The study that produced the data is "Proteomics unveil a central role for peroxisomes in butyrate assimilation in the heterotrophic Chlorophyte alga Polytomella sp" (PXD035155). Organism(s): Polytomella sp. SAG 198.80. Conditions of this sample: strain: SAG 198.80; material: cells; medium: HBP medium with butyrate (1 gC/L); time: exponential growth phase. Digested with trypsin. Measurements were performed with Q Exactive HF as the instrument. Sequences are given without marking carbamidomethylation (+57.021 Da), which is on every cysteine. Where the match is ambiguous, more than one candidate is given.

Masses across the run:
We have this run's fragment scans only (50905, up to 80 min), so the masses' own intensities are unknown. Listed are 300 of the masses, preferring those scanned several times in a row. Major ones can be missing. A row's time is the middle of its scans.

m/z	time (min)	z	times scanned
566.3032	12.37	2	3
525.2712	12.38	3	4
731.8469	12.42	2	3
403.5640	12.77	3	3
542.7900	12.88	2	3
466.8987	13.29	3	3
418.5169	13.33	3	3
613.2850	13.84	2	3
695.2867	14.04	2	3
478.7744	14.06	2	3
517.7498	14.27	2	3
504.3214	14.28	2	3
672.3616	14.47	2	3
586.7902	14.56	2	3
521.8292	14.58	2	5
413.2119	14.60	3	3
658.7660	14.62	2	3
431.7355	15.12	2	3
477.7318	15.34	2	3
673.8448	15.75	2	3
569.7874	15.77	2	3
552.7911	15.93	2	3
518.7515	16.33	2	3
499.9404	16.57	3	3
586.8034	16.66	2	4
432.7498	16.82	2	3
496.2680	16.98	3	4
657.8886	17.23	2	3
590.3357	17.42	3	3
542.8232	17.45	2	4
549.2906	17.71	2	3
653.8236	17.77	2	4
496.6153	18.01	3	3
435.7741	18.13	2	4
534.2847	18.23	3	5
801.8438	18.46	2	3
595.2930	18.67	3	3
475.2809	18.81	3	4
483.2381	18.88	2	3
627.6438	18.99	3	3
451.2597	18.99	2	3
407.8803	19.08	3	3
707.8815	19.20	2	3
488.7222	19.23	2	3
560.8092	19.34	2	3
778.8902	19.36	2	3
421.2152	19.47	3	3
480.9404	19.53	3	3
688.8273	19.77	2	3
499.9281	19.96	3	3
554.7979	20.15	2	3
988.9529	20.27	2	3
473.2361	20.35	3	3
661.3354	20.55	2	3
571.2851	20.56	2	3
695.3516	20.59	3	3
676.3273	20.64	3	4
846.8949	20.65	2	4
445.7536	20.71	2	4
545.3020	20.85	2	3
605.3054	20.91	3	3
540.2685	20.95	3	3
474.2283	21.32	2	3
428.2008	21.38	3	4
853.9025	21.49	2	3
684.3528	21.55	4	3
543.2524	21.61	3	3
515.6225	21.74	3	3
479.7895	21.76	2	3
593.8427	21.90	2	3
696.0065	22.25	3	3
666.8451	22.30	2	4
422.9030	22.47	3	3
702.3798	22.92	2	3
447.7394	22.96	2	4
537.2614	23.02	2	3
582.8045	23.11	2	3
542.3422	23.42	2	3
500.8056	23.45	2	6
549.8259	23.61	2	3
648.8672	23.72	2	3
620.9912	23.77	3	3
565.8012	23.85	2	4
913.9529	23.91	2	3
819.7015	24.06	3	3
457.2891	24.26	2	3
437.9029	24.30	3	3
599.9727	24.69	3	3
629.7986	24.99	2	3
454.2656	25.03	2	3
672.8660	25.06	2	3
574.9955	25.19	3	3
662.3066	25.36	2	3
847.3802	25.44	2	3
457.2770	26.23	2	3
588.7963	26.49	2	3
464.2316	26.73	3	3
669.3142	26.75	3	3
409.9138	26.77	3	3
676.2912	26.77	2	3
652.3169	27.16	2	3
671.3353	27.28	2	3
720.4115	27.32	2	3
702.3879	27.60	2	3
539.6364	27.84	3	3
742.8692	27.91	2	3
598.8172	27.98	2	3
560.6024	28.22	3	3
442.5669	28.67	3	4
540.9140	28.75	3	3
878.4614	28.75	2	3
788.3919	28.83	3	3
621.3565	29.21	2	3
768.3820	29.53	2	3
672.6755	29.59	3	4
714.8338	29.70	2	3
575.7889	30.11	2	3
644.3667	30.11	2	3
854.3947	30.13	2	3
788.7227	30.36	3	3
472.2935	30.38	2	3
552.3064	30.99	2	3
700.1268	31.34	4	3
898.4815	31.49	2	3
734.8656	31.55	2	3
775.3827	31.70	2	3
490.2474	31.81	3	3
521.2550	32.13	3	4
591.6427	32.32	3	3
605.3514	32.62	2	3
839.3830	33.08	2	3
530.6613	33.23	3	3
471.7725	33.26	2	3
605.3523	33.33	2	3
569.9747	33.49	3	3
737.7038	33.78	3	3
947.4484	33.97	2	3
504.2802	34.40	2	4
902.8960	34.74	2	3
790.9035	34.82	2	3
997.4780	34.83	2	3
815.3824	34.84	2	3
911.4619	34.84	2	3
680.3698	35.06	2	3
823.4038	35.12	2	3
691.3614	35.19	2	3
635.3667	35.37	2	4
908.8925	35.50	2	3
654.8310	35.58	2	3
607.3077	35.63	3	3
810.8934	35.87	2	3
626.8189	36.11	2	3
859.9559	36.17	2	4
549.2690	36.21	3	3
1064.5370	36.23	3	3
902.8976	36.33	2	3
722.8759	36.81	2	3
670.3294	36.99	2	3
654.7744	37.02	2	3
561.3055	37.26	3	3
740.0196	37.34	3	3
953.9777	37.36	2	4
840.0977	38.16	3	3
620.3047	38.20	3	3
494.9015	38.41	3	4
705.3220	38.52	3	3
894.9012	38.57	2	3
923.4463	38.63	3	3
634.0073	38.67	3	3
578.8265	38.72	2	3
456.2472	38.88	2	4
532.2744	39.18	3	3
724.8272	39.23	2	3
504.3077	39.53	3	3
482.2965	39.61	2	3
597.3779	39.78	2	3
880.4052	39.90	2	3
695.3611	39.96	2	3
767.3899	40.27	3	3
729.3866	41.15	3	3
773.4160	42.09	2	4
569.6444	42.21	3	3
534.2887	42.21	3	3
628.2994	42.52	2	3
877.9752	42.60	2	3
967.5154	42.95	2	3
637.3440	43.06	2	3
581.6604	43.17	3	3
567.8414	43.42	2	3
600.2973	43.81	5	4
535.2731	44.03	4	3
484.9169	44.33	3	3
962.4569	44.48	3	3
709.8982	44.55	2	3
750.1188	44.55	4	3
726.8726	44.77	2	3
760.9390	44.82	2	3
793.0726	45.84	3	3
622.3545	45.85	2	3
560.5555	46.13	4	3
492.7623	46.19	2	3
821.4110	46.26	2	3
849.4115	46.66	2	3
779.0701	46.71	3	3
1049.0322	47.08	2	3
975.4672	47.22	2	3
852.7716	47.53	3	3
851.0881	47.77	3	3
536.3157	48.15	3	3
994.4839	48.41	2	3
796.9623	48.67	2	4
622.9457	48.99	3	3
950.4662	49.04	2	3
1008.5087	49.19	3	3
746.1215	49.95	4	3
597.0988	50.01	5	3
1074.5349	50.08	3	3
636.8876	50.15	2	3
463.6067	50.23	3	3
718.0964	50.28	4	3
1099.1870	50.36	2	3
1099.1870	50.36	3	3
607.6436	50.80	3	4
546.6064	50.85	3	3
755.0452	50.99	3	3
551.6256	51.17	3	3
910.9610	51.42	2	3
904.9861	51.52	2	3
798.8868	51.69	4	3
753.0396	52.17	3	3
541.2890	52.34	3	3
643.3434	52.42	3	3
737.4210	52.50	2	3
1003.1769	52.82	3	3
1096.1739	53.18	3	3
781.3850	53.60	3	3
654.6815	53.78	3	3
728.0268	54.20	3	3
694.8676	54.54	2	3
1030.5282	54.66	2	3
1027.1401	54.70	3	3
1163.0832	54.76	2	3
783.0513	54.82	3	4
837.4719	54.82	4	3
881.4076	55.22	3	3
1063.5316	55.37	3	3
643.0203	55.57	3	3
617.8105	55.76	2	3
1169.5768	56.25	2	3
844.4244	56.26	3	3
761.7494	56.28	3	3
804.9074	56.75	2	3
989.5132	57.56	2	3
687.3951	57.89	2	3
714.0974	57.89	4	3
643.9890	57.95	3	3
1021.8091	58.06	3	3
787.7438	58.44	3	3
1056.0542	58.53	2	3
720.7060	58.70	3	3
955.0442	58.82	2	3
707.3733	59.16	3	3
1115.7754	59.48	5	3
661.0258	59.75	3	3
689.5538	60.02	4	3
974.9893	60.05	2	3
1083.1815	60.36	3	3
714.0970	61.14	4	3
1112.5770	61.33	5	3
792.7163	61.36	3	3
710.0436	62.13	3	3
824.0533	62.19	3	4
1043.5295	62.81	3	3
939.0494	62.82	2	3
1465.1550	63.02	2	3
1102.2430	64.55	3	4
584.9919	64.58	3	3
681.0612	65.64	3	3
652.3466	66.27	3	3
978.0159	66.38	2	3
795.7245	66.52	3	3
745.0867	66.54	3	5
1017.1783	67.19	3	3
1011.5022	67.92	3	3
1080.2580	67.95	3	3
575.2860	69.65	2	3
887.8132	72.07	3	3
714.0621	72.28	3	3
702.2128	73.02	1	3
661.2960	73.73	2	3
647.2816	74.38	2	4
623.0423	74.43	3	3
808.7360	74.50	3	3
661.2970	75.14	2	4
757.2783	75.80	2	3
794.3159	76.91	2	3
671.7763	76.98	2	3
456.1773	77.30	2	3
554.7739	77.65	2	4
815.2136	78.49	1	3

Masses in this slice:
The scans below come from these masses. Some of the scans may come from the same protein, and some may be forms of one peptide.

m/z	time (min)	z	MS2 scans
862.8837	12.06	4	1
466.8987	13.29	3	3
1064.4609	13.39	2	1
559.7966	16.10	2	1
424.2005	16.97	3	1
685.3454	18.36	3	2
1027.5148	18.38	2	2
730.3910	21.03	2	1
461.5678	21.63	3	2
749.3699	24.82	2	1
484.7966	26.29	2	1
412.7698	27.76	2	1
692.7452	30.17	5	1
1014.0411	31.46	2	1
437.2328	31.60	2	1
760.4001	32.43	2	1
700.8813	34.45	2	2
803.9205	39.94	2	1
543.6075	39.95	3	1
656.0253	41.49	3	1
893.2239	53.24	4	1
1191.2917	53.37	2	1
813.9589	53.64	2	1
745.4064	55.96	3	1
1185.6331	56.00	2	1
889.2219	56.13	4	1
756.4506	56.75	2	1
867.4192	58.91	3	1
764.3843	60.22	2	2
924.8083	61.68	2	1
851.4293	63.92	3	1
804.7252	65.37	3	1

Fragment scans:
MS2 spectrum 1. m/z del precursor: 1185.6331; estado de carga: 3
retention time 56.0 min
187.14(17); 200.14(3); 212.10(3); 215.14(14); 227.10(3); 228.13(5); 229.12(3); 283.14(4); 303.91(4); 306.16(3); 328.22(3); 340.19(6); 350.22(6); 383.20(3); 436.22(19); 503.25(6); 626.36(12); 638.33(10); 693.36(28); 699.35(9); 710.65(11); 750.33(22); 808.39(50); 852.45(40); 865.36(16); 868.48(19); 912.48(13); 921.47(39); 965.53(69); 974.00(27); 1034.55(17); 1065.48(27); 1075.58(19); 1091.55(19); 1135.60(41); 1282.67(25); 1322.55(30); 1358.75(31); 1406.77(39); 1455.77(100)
Annotation: 436.22 is y4, 693.36 is y7, 808.39 is y8, 921.47 is y9, 1034.55 is y10, 1135.60 is y11, 1406.77 is y14, 1455.77 is y27^2, 215.14 is b2, 328.22 is b3, 965.53 is b17-H2O^2, 187.14 is a2, 200.14 is int. KA, 212.10 is int. NP, 227.10 is int. PE, 228.13 is int. GIG, 229.12 is int. LD, 350.22 is int. IHV, 503.25 is int. PELY
Suggested sequence: TLLDSNPELYIHVIPNKAEGTLTLIDSGIGMTK selected as M+1 [more likely than not, 65%]; else TLLDSN(deam)PELYIHVIPNKAEGTLTLIDSGIGMTK [less likely, 20%]
Either deamidation, or the instrument picked a heavier isotope.

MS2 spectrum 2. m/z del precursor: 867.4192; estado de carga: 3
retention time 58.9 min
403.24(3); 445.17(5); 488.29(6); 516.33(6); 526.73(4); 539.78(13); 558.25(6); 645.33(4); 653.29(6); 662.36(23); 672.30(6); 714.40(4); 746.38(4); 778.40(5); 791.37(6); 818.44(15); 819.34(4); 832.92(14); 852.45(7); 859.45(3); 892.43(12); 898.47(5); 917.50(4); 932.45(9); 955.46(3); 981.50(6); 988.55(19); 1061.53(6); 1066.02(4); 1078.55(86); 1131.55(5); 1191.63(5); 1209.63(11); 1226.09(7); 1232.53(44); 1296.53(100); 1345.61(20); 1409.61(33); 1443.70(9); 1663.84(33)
Annotation: 852.45 is y6, 981.50 is y7, 1078.55 is y8, 539.78 is y8^2, 1191.63 is y9, 403.24 is b3, 516.33 is b4, 778.40 is b6, 892.43 is b7, 526.73 is b8^2, 1296.53 is b10, 1409.61 is b11, 1061.53 is y8-NH3, 1232.53 is b10-CH4SO, 1345.61 is b11-CH4SO, 445.17 is int. PEW(diox), 488.29 is int. LNFI, 558.25 is int. IPEW(diox), 672.30 is int. PEW(diox)LN
Suggested sequence: RVFIM(ox)DNCEDIIPEW(diox)LNFIK [more likely than not, 80%]

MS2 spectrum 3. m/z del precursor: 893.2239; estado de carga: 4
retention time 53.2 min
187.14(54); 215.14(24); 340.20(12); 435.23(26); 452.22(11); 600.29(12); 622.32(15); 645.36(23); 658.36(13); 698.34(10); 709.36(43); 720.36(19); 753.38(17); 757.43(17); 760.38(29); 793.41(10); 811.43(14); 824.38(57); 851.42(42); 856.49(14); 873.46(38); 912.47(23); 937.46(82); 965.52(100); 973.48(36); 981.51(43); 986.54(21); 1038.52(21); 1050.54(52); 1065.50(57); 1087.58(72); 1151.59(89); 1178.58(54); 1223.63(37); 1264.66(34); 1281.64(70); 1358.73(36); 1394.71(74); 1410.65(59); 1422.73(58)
Annotation: 452.22 is y4, 622.32 is y6, 709.36 is y7, 824.38 is y8, 937.46 is y9, 1050.54 is y10, 1151.59 is y11, 1264.66 is y12, 1422.73 is y14, 981.51 is y19^2, 1087.58 is y21^2, 215.14 is b2, 645.36 is y7-CH4SO, 760.38 is y8-CH4SO, 873.46 is y9-CH4SO, 986.54 is y10-CH4SO, 965.52 is b17-H2O^2, 187.14 is a2, 340.20 is int. PNK, 753.38 is int. PELYIH
Suggested sequence: TLLDSNPELYIHVIPNKAEGTLTLIDSGIGM(ox)TK [highly likely, 90%]

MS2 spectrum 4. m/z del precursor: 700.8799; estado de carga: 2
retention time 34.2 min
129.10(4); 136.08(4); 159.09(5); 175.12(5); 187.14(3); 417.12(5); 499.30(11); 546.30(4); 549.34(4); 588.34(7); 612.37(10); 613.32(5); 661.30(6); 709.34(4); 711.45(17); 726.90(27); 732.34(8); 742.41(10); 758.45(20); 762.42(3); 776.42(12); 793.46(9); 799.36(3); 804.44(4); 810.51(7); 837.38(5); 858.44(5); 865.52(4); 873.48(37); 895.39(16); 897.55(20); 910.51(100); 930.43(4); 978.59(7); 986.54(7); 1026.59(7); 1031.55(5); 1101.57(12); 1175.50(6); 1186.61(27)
Annotation: 661.30 is y7, 1186.61 is y11, 499.30 is b4, 612.37 is b5, 129.10 is y1-H2O, 187.14 is a2
Suggested sequence: TIQRLQGEADAAK [highly likely, 90%]

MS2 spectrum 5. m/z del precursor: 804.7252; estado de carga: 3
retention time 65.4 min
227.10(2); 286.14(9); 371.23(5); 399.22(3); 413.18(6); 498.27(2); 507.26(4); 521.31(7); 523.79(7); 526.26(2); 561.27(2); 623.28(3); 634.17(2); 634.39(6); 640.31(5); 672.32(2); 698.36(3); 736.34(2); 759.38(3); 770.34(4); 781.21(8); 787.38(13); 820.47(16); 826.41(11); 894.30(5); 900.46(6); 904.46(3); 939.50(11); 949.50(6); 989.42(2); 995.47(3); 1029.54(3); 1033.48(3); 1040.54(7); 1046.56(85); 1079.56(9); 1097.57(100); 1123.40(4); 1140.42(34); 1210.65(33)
Annotation: 521.31 is y4, 634.39 is y5, 820.47 is y6, 949.50 is y7, 1046.56 is y8, 523.79 is y8^2, 507.26 is b4, 736.34 is b6, 1140.42 is b9, 1029.54 is y8-NH3, 1123.40 is b9-NH3, 413.18 is int. PEW, 526.26 is int. IPEW, 640.31 is int. PEWLN, 787.38 is int. PEWLNF
Suggested sequence: VFIM(ox)DNCEDIIPEWLNFIK [highly likely, 90%]
Probable co-eluting peptide: LGDLIGTLQQFFTR [z=2] - 286.14 is b3, 399.22 is b4, 698.36 is y5, 826.41 is y6, 939.50 is y7, 1097.57 is y9, 1210.65 is y10

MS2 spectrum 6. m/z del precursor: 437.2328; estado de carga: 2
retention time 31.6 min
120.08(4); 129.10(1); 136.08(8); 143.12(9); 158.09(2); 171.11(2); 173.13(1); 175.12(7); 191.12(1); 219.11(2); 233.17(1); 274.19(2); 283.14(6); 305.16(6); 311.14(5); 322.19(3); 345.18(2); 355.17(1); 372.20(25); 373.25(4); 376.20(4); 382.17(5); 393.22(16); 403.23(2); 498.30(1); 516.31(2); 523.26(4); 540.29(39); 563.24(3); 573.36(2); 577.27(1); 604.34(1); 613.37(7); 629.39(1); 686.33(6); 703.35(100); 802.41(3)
Annotation: 175.12 is y1, 322.19 is y2, 393.22 is y3, 540.29 is y4, 703.35 is y5, 802.41 is y6, 171.11 is b2, 158.09 is y1-NH3, 305.16 is y2-NH3, 376.20 is y3-NH3, 523.26 is y4-NH3, 686.33 is y5-NH3, 143.12 is a2, 191.12 is int. FA-CO, 219.11 is int. FA, 283.14 is int. YF-CO, 311.14 is int. YF, 382.17 is int. YFA, 120.08 is imm. F, 136.08 is imm. Y
Suggested sequence: AVYFAFR [almost certain, 99%]

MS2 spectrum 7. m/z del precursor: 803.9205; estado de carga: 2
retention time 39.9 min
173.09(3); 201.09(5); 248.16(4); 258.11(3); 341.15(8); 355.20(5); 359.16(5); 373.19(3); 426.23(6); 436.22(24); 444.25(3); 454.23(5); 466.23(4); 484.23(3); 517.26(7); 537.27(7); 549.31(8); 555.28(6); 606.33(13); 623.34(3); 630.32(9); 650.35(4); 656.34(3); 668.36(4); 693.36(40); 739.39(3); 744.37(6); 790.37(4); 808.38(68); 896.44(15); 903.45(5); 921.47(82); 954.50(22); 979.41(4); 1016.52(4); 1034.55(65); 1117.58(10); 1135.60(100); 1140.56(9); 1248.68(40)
Annotation: 248.16 is y2, 436.22 is y4, 549.31 is y5, 606.33 is y6, 693.36 is y7, 808.38 is y8, 921.47 is y9, 1034.55 is y10, 1135.60 is y11, 1248.68 is y12, 201.09 is b2, 258.11 is b3, 359.16 is b4, 790.37 is y8-H2O, 341.15 is b4-H2O, 454.23 is b5-H2O, 555.28 is b6-H2O, 668.36 is b7-H2O, 173.09 is a2
Suggested sequence: AEGTLTLIDSGIGMTK [almost certain, 99%]

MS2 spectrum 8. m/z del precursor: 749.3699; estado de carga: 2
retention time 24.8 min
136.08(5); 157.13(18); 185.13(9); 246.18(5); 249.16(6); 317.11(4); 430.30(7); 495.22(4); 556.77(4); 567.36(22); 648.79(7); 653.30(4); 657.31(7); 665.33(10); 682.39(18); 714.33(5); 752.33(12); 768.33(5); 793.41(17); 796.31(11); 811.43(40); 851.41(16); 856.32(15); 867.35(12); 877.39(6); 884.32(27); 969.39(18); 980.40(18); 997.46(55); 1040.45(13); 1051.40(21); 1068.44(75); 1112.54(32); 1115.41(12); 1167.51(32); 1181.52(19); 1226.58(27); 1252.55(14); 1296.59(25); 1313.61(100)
Annotation: 246.18 is y2, 430.30 is y4, 567.36 is y5, 682.39 is y6, 811.43 is y7, 1112.54 is y9, 556.77 is y9^2, 1226.58 is y10, 1313.61 is y11, 657.31 is y11^2, 185.13 is b2, 1068.44 is b9, 1181.52 is b10, 1252.55 is b11, 793.41 is y7-H2O, 1296.59 is y11-NH3, 648.79 is y11-NH3^2, 1051.40 is b9-NH3, 157.13 is a2, 1040.45 is a9, 317.11 is int. SND, 495.22 is int. EDHL
Suggested sequence: AISNDWEDHLAVK [almost certain, 99%]

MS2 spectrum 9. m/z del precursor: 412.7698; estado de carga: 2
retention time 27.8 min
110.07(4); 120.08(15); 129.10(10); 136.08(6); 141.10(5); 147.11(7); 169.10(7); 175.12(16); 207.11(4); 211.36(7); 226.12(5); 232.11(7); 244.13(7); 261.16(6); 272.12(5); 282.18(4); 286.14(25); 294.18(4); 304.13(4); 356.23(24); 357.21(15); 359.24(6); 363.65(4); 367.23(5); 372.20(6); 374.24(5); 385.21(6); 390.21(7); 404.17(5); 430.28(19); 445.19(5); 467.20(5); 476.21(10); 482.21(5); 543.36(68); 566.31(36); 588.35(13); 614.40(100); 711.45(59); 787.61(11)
Annotation: 175.12 is y1, 359.24 is y3, 430.28 is y4, 543.36 is y5, 614.40 is y6, 711.45 is y7, 356.23 is y7^2, 282.18 is b3, 141.10 is int. PA-CO, 169.10 is int. PA
Suggested sequence: LPAIAALR [highly likely, 90%]; else IPALAALR [less likely, 5%]
The sequence fits with Ile and with Leu.

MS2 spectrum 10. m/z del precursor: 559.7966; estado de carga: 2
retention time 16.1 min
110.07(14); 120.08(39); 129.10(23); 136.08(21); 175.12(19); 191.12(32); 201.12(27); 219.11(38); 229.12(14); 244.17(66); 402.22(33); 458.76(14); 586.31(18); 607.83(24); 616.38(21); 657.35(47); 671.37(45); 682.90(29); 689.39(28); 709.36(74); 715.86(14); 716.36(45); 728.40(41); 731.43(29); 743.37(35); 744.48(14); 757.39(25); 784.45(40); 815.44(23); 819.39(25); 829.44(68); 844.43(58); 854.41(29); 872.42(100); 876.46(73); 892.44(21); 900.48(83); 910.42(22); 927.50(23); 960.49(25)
Annotation: 244.17 is y2, 586.31 is y5, 657.35 is y6, 728.40 is y7, 829.44 is y8, 900.48 is y9, 219.11 is b2, 129.10 is y1-H2O, 743.37 is b8-NH3, 191.12 is a2, 120.08 is imm. F
Suggested sequence: FAATAANLDPK [almost certain, 99%]

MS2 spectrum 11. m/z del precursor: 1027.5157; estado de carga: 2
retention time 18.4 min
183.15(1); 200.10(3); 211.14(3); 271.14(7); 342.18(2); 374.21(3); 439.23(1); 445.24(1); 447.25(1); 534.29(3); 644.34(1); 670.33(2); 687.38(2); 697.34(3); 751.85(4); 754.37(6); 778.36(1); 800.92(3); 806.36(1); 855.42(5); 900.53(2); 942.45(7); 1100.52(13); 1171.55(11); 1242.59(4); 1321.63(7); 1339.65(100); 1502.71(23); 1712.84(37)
Annotation: 447.25 is y4, 534.29 is y5, 697.34 is y6, 754.37 is y7, 855.42 is y8, 942.45 is y9, 1100.52 is y11, 1171.55 is y12, 1242.59 is y13, 1339.65 is y14, 670.33 is y14^2, 1502.71 is y15, 751.85 is y15^2, 1712.84 is y17, 200.10 is b2, 271.14 is b3, 342.18 is b4, 439.23 is b5, 1321.63 is y14-H2O, 183.15 is int. PI-CO, 211.14 is int. PI, 374.21 is int. PIY, 445.24 is int. APIY
Suggested sequence: AQAAPIYPAAASSTGYSTQAK [almost certain, 99%]

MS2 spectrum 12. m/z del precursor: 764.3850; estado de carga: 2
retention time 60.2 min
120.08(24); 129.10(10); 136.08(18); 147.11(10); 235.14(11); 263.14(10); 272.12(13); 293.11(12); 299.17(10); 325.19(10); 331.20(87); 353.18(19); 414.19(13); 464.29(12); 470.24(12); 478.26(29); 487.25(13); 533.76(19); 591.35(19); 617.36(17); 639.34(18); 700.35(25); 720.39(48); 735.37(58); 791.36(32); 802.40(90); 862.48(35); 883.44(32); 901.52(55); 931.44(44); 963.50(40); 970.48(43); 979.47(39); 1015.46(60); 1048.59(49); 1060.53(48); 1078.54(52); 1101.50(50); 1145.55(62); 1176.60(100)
Annotation: no assignments
Suggested sequence: no reliable match

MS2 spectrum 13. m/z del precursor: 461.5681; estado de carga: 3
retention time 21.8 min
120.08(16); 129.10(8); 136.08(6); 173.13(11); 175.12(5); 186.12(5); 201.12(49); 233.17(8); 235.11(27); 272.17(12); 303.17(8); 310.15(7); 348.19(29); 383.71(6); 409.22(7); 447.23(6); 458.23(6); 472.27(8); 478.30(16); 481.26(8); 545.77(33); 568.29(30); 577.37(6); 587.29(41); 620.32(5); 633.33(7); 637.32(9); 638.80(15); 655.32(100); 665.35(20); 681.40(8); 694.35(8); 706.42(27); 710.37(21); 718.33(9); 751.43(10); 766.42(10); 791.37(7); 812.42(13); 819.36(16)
Annotation: 665.35 is y5, 472.27 is b4, 587.29 is b5, 718.33 is b6, 129.10 is y1-H2O, 120.08 is imm. F
Suggested sequence: RAPFDMFDQKK [highly likely, 90%]

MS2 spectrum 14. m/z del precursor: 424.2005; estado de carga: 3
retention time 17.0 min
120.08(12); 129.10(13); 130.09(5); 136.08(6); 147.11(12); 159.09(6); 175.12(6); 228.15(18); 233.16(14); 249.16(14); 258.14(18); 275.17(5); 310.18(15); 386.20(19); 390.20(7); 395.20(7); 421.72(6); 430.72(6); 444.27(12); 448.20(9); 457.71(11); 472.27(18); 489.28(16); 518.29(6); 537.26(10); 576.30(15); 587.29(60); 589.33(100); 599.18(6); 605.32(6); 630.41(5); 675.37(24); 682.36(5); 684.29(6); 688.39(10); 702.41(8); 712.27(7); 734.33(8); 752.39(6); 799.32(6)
Annotation: 147.11 is y1, 275.17 is y2, 390.20 is y3, 537.26 is y4, 799.32 is y6, 228.15 is b2, 472.27 is b4, 587.29 is b5, 734.33 is b6, 129.10 is y1-H2O, 130.09 is y1-NH3, 258.14 is y2-NH3, 444.27 is a4, 120.08 is imm. F
Suggested sequence: RAPFDM(ox)FDQK [almost certain, 99%]

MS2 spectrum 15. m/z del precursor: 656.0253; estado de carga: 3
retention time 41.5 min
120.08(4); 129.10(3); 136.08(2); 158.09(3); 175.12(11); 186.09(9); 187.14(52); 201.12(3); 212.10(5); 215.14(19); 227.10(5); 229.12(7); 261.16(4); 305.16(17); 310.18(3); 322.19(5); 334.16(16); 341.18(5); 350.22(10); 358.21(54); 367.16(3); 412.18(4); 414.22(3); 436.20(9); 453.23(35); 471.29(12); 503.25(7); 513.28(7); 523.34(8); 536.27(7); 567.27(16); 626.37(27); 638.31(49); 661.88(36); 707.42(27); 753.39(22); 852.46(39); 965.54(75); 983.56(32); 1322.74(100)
Annotation: 261.16 is y2, 358.21 is y3, 471.29 is y4, 707.42 is y6, 983.56 is y8, 1322.74 is y11, 661.88 is y11^2, 215.14 is b2, 129.10 is y1-H2O, 341.18 is y3-NH3, 187.14 is a2, 201.12 is int. LD-CO, 212.10 is int. NP, 227.10 is int. PE, 229.12 is int. LD, 350.22 is int. IHV, 414.22 is int. YIH, 503.25 is int. PELY, 513.28 is int. YIHV, 753.39 is int. PELYIH, 136.08 is imm. Y
Suggested sequence: TLLDSNPELYIHVIPNK [highly likely, 90%]

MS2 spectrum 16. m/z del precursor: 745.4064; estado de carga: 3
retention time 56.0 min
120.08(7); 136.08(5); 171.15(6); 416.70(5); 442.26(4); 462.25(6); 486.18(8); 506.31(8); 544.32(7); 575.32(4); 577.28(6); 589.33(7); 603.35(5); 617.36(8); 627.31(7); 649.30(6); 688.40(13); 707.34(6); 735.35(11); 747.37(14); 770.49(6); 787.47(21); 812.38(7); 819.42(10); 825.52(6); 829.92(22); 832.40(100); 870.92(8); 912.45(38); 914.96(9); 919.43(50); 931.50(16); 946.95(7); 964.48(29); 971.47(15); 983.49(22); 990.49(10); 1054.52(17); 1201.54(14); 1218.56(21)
Annotation: 544.32 is y4, 770.49 is y6, 829.92 is y14^2, 912.45 is b9-NH3, 120.08 is imm. F
Suggested sequence: KTPVFPGDSEFQQLLHIFK selected as M+3 [about even, 55%]

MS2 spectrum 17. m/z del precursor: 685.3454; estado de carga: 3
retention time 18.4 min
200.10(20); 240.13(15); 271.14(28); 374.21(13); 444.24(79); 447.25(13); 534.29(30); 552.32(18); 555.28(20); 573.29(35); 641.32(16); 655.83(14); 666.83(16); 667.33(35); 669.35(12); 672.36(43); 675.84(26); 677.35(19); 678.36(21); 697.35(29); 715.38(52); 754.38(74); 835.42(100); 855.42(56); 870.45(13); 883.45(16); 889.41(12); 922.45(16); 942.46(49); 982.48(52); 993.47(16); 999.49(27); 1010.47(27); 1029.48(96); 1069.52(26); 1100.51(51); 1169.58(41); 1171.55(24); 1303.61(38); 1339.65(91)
The same neutral mass as scan 11, at another charge and at about the same time. The peaks in common include scan 11's y5, y6, y7, y8, y9, y11, y12 and y14.
Annotation: 447.25 is y4, 534.29 is y5, 697.35 is y6, 754.38 is y7, 855.42 is y8, 942.46 is y9, 1029.48 is y10, 1100.51 is y11, 1171.55 is y12, 1339.65 is y14, 200.10 is b2, 271.14 is b3, 552.32 is b6, 715.38 is b7, 883.45 is b9, 240.13 is int. AAP, 374.21 is int. PIY
Suggested sequence: AQAAPIYPAAASSTGYSTQAK [almost certain, 99%]

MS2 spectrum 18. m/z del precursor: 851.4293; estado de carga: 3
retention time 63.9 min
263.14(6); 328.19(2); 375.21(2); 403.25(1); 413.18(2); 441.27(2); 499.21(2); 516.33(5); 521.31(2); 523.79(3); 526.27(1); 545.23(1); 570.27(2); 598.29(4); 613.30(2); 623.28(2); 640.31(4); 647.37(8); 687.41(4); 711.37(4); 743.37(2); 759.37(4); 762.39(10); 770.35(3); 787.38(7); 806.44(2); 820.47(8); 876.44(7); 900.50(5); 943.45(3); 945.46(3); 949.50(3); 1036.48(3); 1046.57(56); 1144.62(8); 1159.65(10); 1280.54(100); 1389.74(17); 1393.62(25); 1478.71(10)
Relative to scan 5, the neutral mass is about 140.11 Da heavier. Shared peaks include scan 5's y4, y6, y7, y8 and y8^2. Shifted by that mass: scan 5's b4 to 647.37 (b5 here), b6 to 876.44 (b7 here), b9 to 1280.54 (b10 here).
Annotation: 521.31 is y4, 820.47 is y6, 949.50 is y7, 1046.57 is y8, 523.79 is y8^2, 1159.65 is y9, 403.25 is b3, 516.33 is b4, 647.37 is b5, 762.39 is b6, 876.44 is b7, 1036.48 is b8, 1280.54 is b10, 1393.62 is b11, 413.18 is int. PEW, 526.27 is int. IPEW, 640.31 is int. PEWLN, 787.38 is int. PEWLNF
Suggested sequence: RVFIMDNCEDIIPEWLNFIK [almost certain, 99%]

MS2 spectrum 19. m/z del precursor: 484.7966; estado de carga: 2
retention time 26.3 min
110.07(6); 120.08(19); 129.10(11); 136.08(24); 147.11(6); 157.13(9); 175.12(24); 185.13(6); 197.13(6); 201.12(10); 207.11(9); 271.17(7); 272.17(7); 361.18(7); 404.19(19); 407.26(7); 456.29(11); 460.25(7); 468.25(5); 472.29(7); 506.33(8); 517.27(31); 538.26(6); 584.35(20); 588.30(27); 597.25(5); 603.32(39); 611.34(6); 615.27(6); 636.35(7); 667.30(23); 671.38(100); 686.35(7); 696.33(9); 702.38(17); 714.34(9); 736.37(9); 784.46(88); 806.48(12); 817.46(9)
Annotation: 175.12 is y1, 272.17 is y2, 456.29 is y4, 584.35 is y5, 671.38 is y6, 784.46 is y7, 185.13 is b2, 157.13 is a2, 201.12 is int. LS
Suggested sequence: ALLSQLAPR [almost certain, 99%]

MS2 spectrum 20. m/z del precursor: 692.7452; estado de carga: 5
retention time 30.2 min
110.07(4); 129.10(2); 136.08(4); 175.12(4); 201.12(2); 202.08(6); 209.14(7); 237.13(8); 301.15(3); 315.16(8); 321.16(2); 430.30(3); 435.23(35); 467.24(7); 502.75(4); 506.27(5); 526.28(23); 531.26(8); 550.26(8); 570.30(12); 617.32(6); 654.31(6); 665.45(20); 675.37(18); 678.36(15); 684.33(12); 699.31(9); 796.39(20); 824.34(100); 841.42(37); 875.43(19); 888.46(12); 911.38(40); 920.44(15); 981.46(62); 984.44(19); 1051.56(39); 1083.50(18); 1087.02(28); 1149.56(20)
Annotation: 175.12 is y1, 435.23 is y3, 550.26 is y4, 678.36 is y5, 841.42 is y6, 1051.56 is y8, 526.28 is y8^2, 875.43 is y14^2, 981.46 is y16^2, 237.13 is b2, 570.30 is b5, 796.39 is b7, 467.24 is b8^2, 502.75 is b9^2, 531.26 is b10^2, 321.16 is y2-NH3, 1149.56 is y9-NH3, 209.14 is a2, 110.07 is imm. H, 136.08 is imm. Y
Suggested sequence: HVYGIPEHAGPLNLPDTNRPDDPLYKDPYR [highly likely, 90%]

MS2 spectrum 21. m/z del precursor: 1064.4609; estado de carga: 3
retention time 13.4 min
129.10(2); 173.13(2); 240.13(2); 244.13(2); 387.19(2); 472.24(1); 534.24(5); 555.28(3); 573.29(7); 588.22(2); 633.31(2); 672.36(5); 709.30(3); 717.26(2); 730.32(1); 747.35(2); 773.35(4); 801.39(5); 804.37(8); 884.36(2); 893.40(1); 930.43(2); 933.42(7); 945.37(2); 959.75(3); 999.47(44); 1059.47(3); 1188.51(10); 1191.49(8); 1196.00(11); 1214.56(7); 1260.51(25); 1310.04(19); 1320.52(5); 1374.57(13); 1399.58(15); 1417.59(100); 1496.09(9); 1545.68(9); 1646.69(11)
Annotation: 534.24 is y4, 633.31 is y5, 747.35 is y6, 804.37 is y7, 933.42 is y8, 1191.49 is y10, 1320.52 is y11, 1417.59 is y12, 709.30 is y12^2, 1545.68 is y13, 773.35 is y13^2, 1196.00 is y20^2, 1260.51 is y21^2, 1310.04 is y22^2, 1374.57 is y23^2, 573.29 is b5, 672.36 is b6, 801.39 is b7, 930.43 is b8, 1059.47 is b9, 1188.51 is b10, 1646.69 is b14, 129.10 is y1-H2O, 387.19 is y3-H2O, 730.32 is y6-NH3, 1399.58 is y12-H2O, 893.40 is y15-H2O^2, 555.28 is b5-H2O, 173.13 is a2, 244.13 is int. DK, 472.24 is int. VDKE
Suggested sequence: TVDKEVEEEEAEEEKPEEEEGNVEEEK [almost certain, 99%]

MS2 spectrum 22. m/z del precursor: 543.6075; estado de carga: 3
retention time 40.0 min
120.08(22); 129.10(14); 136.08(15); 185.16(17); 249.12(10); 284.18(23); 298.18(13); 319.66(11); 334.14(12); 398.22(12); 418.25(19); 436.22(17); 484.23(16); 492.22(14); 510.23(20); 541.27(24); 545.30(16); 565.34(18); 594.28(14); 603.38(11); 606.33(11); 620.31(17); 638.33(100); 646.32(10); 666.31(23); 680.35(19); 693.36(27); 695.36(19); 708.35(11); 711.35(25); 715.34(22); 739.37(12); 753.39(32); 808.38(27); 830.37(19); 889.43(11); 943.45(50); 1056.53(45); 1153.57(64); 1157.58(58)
Annotation: 436.22 is y4, 606.33 is y6, 693.36 is y7, 830.37 is y8, 943.45 is y9, 1056.53 is y10, 1157.58 is y11, 129.10 is y1-H2O
Suggested sequence: AEGTLTLIDSGIGMTK, carrying a sodium ion in place of a proton (+21.982 Da) at an undetermined site [about even, 40%]

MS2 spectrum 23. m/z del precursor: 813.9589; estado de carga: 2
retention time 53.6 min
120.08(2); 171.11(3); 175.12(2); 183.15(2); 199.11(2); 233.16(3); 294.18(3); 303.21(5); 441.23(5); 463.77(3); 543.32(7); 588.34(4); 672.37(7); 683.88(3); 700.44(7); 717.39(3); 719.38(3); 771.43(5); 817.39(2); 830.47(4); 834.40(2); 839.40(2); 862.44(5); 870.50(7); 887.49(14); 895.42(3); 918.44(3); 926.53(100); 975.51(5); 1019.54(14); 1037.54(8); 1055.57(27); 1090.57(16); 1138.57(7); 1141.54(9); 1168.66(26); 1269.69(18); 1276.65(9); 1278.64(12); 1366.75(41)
Annotation: 175.12 is y1, 700.44 is y6, 926.53 is y8, 463.77 is y8^2, 1055.57 is y9, 1168.66 is y10, 1269.69 is y11, 1366.75 is y12, 683.88 is y12^2, 233.16 is a2, 171.11 is int. GI, 199.11 is int. PT, 441.23 is int. PTLE, 120.08 is imm. F
Suggested sequence: IFPTLEPEGIELLR [almost certain, 99%]
Probable co-eluting peptide: EGVFYGQCSEICGANHSFMPIVVEAISPR [z=4] - 543.32 is y5, 672.37 is y6, 771.43 is y7, 870.50 is y8

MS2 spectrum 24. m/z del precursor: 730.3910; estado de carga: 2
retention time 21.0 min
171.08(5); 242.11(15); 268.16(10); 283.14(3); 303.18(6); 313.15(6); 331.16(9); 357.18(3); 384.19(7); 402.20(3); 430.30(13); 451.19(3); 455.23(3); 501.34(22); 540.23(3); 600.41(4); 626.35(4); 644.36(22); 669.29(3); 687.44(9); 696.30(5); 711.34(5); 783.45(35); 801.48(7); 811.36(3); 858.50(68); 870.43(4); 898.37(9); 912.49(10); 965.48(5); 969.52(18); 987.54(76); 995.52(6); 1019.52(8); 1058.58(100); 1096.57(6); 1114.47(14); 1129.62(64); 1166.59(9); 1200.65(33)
Annotation: 430.30 is y4, 501.34 is y5, 600.41 is y6, 687.44 is y7, 801.48 is y8, 858.50 is y9, 987.54 is y10, 1058.58 is y11, 1129.62 is y12, 1200.65 is y13, 331.16 is b4, 402.20 is b5, 171.08 is b2-H2O, 242.11 is b3-H2O, 313.15 is b4-H2O, 384.19 is b5-H2O, 455.23 is b6-H2O
Suggested sequence: TSAAAAEGNSVAGIIK [almost certain, 99%]

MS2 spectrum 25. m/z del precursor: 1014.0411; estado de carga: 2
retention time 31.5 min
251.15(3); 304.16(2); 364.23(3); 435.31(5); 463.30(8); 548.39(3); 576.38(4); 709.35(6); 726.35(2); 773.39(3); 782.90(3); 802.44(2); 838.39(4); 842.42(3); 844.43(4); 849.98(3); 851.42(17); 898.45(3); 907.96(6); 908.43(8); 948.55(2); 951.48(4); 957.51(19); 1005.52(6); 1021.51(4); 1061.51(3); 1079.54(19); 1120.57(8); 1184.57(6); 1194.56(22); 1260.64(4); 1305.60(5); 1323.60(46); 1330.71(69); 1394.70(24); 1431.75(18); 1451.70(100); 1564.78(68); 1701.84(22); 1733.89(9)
Annotation: 304.16 is y2, 709.35 is y5, 838.39 is y6, 951.48 is y7, 1079.54 is y8, 1194.56 is y9, 1323.60 is y10, 1451.70 is y11, 726.35 is y11^2, 1564.78 is y12, 782.90 is y12^2, 1701.84 is y13, 851.42 is y13^2, 907.96 is y14^2, 463.30 is b4, 576.38 is b5, 948.55 is b8, 1061.51 is y8-H2O, 1305.60 is y10-H2O, 842.42 is y13-H2O^2, 435.31 is a4, 548.39 is a5, 1005.52 is precursor-NH3^2, 251.15 is int. LH, 364.23 is int. LHL
Suggested sequence: IVLHLKEDQLEYLEER [almost certain, 99%]

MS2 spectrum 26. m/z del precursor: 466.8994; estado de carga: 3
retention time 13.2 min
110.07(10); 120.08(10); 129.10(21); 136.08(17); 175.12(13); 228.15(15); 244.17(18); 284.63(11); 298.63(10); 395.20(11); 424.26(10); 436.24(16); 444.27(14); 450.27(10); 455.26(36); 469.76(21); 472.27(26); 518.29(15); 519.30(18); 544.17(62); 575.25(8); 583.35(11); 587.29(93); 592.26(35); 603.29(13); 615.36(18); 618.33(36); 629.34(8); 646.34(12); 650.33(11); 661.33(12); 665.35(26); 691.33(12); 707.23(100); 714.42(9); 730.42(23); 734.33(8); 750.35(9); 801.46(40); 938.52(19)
Relative to scan 13, the neutral mass is about 15.99 Da heavier. Shared peaks include scan 13's b4, b5 and y5. Shifted by that mass: scan 13's b6 to 734.33.
Annotation: 518.29 is y4, 665.35 is y5, 228.15 is b2, 472.27 is b4, 587.29 is b5, 734.33 is b6, 129.10 is y1-H2O, 444.27 is a4, 120.08 is imm. F
Suggested sequence: RAPFDM(ox)FDQKK [almost certain, 99%]

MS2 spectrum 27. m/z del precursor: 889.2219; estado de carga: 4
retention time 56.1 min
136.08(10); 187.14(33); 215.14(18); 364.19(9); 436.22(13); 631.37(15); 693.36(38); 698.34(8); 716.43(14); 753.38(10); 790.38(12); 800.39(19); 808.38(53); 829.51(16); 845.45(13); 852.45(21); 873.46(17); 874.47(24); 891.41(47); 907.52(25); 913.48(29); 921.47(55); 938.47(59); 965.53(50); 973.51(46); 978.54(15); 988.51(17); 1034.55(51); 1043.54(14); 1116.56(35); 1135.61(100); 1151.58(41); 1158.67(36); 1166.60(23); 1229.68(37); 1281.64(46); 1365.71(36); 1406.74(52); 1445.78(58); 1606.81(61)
Compared with scan 3, this peptide measures about 16.01 Da lighter. The peaks in common include scan 3's b2. Shifted by that mass: that scan's y7 to 693.36, y8 to 808.38, y9 to 921.47, y10 to 1034.55, y11 to 1135.61.
Annotation: 436.22 is y4, 693.36 is y7, 808.38 is y8, 921.47 is y9, 1034.55 is y10, 1135.61 is y11, 1406.74 is y14, 1606.81 is y16, 973.51 is y19^2, 215.14 is b2, 790.38 is y8-H2O, 965.53 is b17-H2O^2, 187.14 is a2, 136.08 is imm. Y
Suggested sequence: TLLDSNPELYIHVIPNKAEGTLTLIDSGIGMTK [highly likely, 90%]

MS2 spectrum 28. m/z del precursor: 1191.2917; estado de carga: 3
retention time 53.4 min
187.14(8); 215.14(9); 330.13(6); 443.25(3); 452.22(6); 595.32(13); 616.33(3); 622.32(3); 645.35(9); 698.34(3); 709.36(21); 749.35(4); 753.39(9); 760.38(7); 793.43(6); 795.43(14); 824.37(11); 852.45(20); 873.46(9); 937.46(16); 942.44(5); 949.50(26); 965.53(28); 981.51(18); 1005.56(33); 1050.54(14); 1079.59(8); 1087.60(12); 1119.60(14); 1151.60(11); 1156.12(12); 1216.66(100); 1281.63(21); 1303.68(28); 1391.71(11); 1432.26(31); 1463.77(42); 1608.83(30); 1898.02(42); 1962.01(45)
Annotation: 452.22 is y4, 622.32 is y6, 709.36 is y7, 824.37 is y8, 937.46 is y9, 1050.54 is y10, 1151.60 is y11, 1962.01 is y19, 981.51 is y19^2, 1087.60 is y21^2, 1156.12 is y22^2, 1463.77 is y27^2, 215.14 is b2, 443.25 is b4, 1608.83 is b14, 760.38 is y8-CH4SO, 1898.02 is y19-CH4SO, 965.53 is b17-H2O^2, 187.14 is a2, 616.33 is int. PELYI, 753.39 is int. PELYIH
Suggested sequence: TLLDSNPELYIHVIPNKAEGTLTLIDSGIGM(ox)TK selected as M+2 [more likely than not, 70%]; else TLLDSN(deam)PELYIHVIPNKAEGTLTLIDSGIGM(ox)TK selected as M+1 [less likely, 20%]
Either deamidation, or the instrument picked a heavier isotope.

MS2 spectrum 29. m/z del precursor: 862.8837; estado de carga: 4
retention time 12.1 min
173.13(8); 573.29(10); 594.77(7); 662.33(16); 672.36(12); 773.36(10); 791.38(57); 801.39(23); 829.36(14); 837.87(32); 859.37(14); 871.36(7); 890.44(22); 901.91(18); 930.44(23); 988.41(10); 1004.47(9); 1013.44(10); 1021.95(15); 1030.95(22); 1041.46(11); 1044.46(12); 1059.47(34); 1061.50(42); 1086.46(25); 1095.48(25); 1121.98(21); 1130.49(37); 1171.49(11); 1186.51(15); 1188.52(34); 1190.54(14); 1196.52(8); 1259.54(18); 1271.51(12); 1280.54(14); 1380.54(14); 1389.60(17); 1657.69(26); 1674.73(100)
Relative to scan 21, the neutral mass is about 257.14 Da heavier. The peaks in common include that scan's b5, b6, b7, b8, b9 and b10. Moved by the same mass: scan 21's y4 to 791.38 (y6 here), y5 to 890.44 (y7 here), y6 to 1004.47 (y8 here), y7 to 1061.50 (y9 here), y8 to 1190.54 (y10 here).
Annotation: 662.33 is y5, 791.38 is y6, 890.44 is y7, 1004.47 is y8, 1061.50 is y9, 1190.54 is y10, 1674.73 is y14, 837.87 is y14^2, 901.91 is y15^2, 1030.95 is y17^2, 1095.48 is y18^2, 573.29 is b5, 672.36 is b6, 801.39 is b7, 930.44 is b8, 1059.47 is b9, 1188.52 is b10, 594.77 is b10^2, 1259.54 is b11, 773.36 is y6-H2O, 1044.46 is y9-NH3, 1657.69 is y14-NH3, 829.36 is y14-NH3^2, 1021.95 is y17-H2O^2, 1086.46 is y18-H2O^2, 1121.98 is y19-H2O^2, 1186.51 is y20-H2O^2, 1041.46 is b9-H2O, 1171.49 is b10-NH3, 1271.51 is b22-NH3^2, 173.13 is a2
Suggested sequence: TVDKEVEEEEAEEEKPEEEEGNVEEEKEK [almost certain, 99%]

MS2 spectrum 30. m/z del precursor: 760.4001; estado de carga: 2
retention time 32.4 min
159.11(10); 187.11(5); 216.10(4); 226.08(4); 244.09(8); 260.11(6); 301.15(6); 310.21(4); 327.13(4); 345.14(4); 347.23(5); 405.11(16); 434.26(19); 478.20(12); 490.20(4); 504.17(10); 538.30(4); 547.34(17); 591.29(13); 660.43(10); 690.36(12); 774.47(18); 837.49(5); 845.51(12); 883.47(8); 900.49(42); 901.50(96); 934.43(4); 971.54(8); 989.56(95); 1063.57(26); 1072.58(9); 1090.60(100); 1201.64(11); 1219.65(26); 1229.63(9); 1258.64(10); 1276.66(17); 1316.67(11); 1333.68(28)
Annotation: 347.23 is y3, 434.26 is y4, 547.34 is y5, 660.43 is y6, 774.47 is y7, 845.51 is y8, 989.56 is y10, 1090.60 is y11, 1219.65 is y12, 1333.68 is y13, 187.11 is b2, 301.15 is b3, 971.54 is y10-H2O, 1072.58 is y11-H2O, 1201.64 is y12-H2O, 1316.67 is y13-NH3, 159.11 is a2, 216.10 is int. SGA, 226.08 is int. NE-H2O, 244.09 is int. NE, 327.13 is int. NET-H2O, 345.14 is int. NET
Suggested sequence: SVNETSGANLLSSLK [almost certain, 99%]
Probable co-eluting peptide: VCEDIPIVLCGNK [z=2] - 260.11 is b2, 478.20 is y4, 504.17 is b4, 591.29 is y5, 690.36 is y6, 900.49 is y8

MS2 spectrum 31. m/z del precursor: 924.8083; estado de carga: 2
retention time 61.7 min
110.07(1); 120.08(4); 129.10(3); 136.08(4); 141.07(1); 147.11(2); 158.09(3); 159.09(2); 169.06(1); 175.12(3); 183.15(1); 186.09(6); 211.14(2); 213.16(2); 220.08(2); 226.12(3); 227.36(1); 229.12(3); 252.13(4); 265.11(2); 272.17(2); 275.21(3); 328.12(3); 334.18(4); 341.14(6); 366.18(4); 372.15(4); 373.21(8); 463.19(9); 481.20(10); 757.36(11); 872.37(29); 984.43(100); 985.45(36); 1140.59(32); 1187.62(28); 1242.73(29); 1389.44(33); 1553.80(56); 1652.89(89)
Annotation: no assignments
Suggested sequence: unidentified

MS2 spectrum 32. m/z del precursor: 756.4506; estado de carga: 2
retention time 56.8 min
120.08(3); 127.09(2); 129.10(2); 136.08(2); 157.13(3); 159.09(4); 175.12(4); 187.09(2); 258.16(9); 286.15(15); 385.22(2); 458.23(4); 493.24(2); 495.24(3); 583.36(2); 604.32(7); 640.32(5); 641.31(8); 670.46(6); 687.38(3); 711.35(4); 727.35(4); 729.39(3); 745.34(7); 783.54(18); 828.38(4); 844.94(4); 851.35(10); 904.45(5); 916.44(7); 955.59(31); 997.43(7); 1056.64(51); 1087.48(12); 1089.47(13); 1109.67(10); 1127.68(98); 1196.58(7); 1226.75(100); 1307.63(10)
Annotation: 175.12 is y1, 670.46 is y6, 783.54 is y7, 955.59 is y9, 1056.64 is y10, 1127.68 is y11, 1226.75 is y12, 286.15 is b2, 385.22 is b3, 1109.67 is y11-H2O, 711.35 is b7-H2O, 258.16 is a2, 159.09 is imm. W
Suggested sequence: VWVATGDIVLLGLR [almost certain, 99%]

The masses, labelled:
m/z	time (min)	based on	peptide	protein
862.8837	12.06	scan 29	TVDKEVEEEEAEEEKPEEEEGNVEEEKEK	Histidine kinase/HSP90-like ATPase domain-containing protein (A0A7S0YC02)
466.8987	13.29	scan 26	RAPFDM(ox)FDQKK	Histidine kinase/HSP90-like ATPase domain-containing protein (A0A7S0YC02)
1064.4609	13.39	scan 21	TVDKEVEEEEAEEEKPEEEEGNVEEEK	Histidine kinase/HSP90-like ATPase domain-containing protein (A0A7S0YC02)
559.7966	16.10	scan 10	FAATAANLDPK	Glucosidase II subunit alpha (A0A7S0UX36)
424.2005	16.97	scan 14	RAPFDM(ox)FDQK	Histidine kinase/HSP90-like ATPase domain-containing protein (A0A7S0YC02)
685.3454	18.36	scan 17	AQAAPIYPAAASSTGYSTQAK	Mitochondrial ATP synthase subunit ASA6 (E6PBK8)
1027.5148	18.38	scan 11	AQAAPIYPAAASSTGYSTQAK	Mitochondrial ATP synthase subunit ASA6 (E6PBK8)
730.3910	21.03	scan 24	TSAAAAEGNSVAGIIK	Mitochondrial ATP synthase subunit ASA6 (E6PBK8)
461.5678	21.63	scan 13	RAPFDMFDQKK	Histidine kinase/HSP90-like ATPase domain-containing protein (A0A7S0YC02)
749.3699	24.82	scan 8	AISNDWEDHLAVK	Histidine kinase/HSP90-like ATPase domain-containing protein (A0A7S0YC02)
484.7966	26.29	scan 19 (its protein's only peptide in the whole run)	ALLSQLAPR	Uncharacterized protein (A0A7S0V0X5) (rests on one peptide)
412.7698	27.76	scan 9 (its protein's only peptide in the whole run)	LPAIAALR	Peroxin/Ferlin domain-containing protein (A0A7S0V169) (rests on one peptide)
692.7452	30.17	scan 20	HVYGIPEHAGPLNLPDTNRPDDPLYKDPYR	Glucosidase II subunit alpha (A0A7S0UX36)
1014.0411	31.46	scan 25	IVLHLKEDQLEYLEER	Histidine kinase/HSP90-like ATPase domain-containing protein (A0A7S0YC02)
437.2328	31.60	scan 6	AVYFAFR	Mitochondrial ATP synthase subunit ASA6 (E6PBK8)
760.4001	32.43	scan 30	SVNETSGANLLSSLK	Mitochondrial ATP synthase subunit ASA6 (E6PBK8)
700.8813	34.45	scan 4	TIQRLQGEADAAK	-
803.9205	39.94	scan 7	AEGTLTLIDSGIGMTK	Histidine kinase/HSP90-like ATPase domain-containing protein (A0A7S0YC02)
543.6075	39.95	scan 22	AEGTLTLIDSGIGMTK plus a sodium ion in place of a proton (+21.982 Da), site not determined (only a guess)	Histidine kinase/HSP90-like ATPase domain-containing protein (A0A7S0YC02), if the peptide is right
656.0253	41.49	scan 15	TLLDSNPELYIHVIPNK	Histidine kinase/HSP90-like ATPase domain-containing protein (A0A7S0YC02)
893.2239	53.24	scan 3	TLLDSNPELYIHVIPNKAEGTLTLIDSGIGM(ox)TK	Histidine kinase/HSP90-like ATPase domain-containing protein (A0A7S0YC02)
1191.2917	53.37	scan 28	TLLDSNPELYIHVIPNKAEGTLTLIDSGIGM(ox)TK selected as M+2 (uncertain)	Histidine kinase/HSP90-like ATPase domain-containing protein (A0A7S0YC02)
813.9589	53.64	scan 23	IFPTLEPEGIELLR	cyclin-dependent kinase (A0A7S0YKV0)
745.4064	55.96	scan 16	KTPVFPGDSEFQQLLHIFK selected as M+3 (uncertain)	cyclin-dependent kinase (A0A7S0YKV0), if the peptide is right
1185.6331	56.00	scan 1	TLLDSNPELYIHVIPNKAEGTLTLIDSGIGMTK selected as M+1 (uncertain)	Histidine kinase/HSP90-like ATPase domain-containing protein (A0A7S0YC02)
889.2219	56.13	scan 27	TLLDSNPELYIHVIPNKAEGTLTLIDSGIGMTK	Histidine kinase/HSP90-like ATPase domain-containing protein (A0A7S0YC02)
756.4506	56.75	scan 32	VWVATGDIVLLGLR	Eukaryotic translation initiation factor 4C (A0A7S0YR93)
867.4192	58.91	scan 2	RVFIM(ox)DNCEDIIPEW(diox)LNFIK (uncertain)	Histidine kinase/HSP90-like ATPase domain-containing protein (A0A7S0YC02), if the peptide is right
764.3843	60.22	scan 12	unlabelled	-
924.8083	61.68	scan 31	unlabelled	-
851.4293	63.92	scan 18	RVFIMDNCEDIIPEWLNFIK	Histidine kinase/HSP90-like ATPase domain-containing protein (A0A7S0YC02)
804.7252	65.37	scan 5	VFIM(ox)DNCEDIIPEWLNFIK	Histidine kinase/HSP90-like ATPase domain-containing protein (A0A7S0YC02)

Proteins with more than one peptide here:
- Scans 1, 3, 5, 7, 8, 13, 14, 15, 18, 21, 25, 26, 27, 28 and 29: 11 peptides of Histidine kinase/HSP90-like ATPase domain-containing protein (PPAR00522_LOCUS4329, A0A7S0YC02, Polytomella parva). These scans cover residues 55-87, 174-189, 213-241, 284-296, 315-325 and 336-355 of its 699 residues. Scans 2 and 22 may belong here too.
- Scans 6, 11, 17, 24 and 30: 4 peptides of Mitochondrial ATP synthase subunit ASA6 (PPAR00522_LOCUS7081, E6PBK8, Polytomella parva). These scans cover residues 22-52, 56-76 and 124-130 of its 151 residues.
- Scans 10 and 20: 2 peptides of Glucosidase II subunit alpha (PPAR00522_LOCUS7393, A0A7S0UX36, Polytomella parva). These scans cover residues 214-243 and 548-558 of its 1057 residues.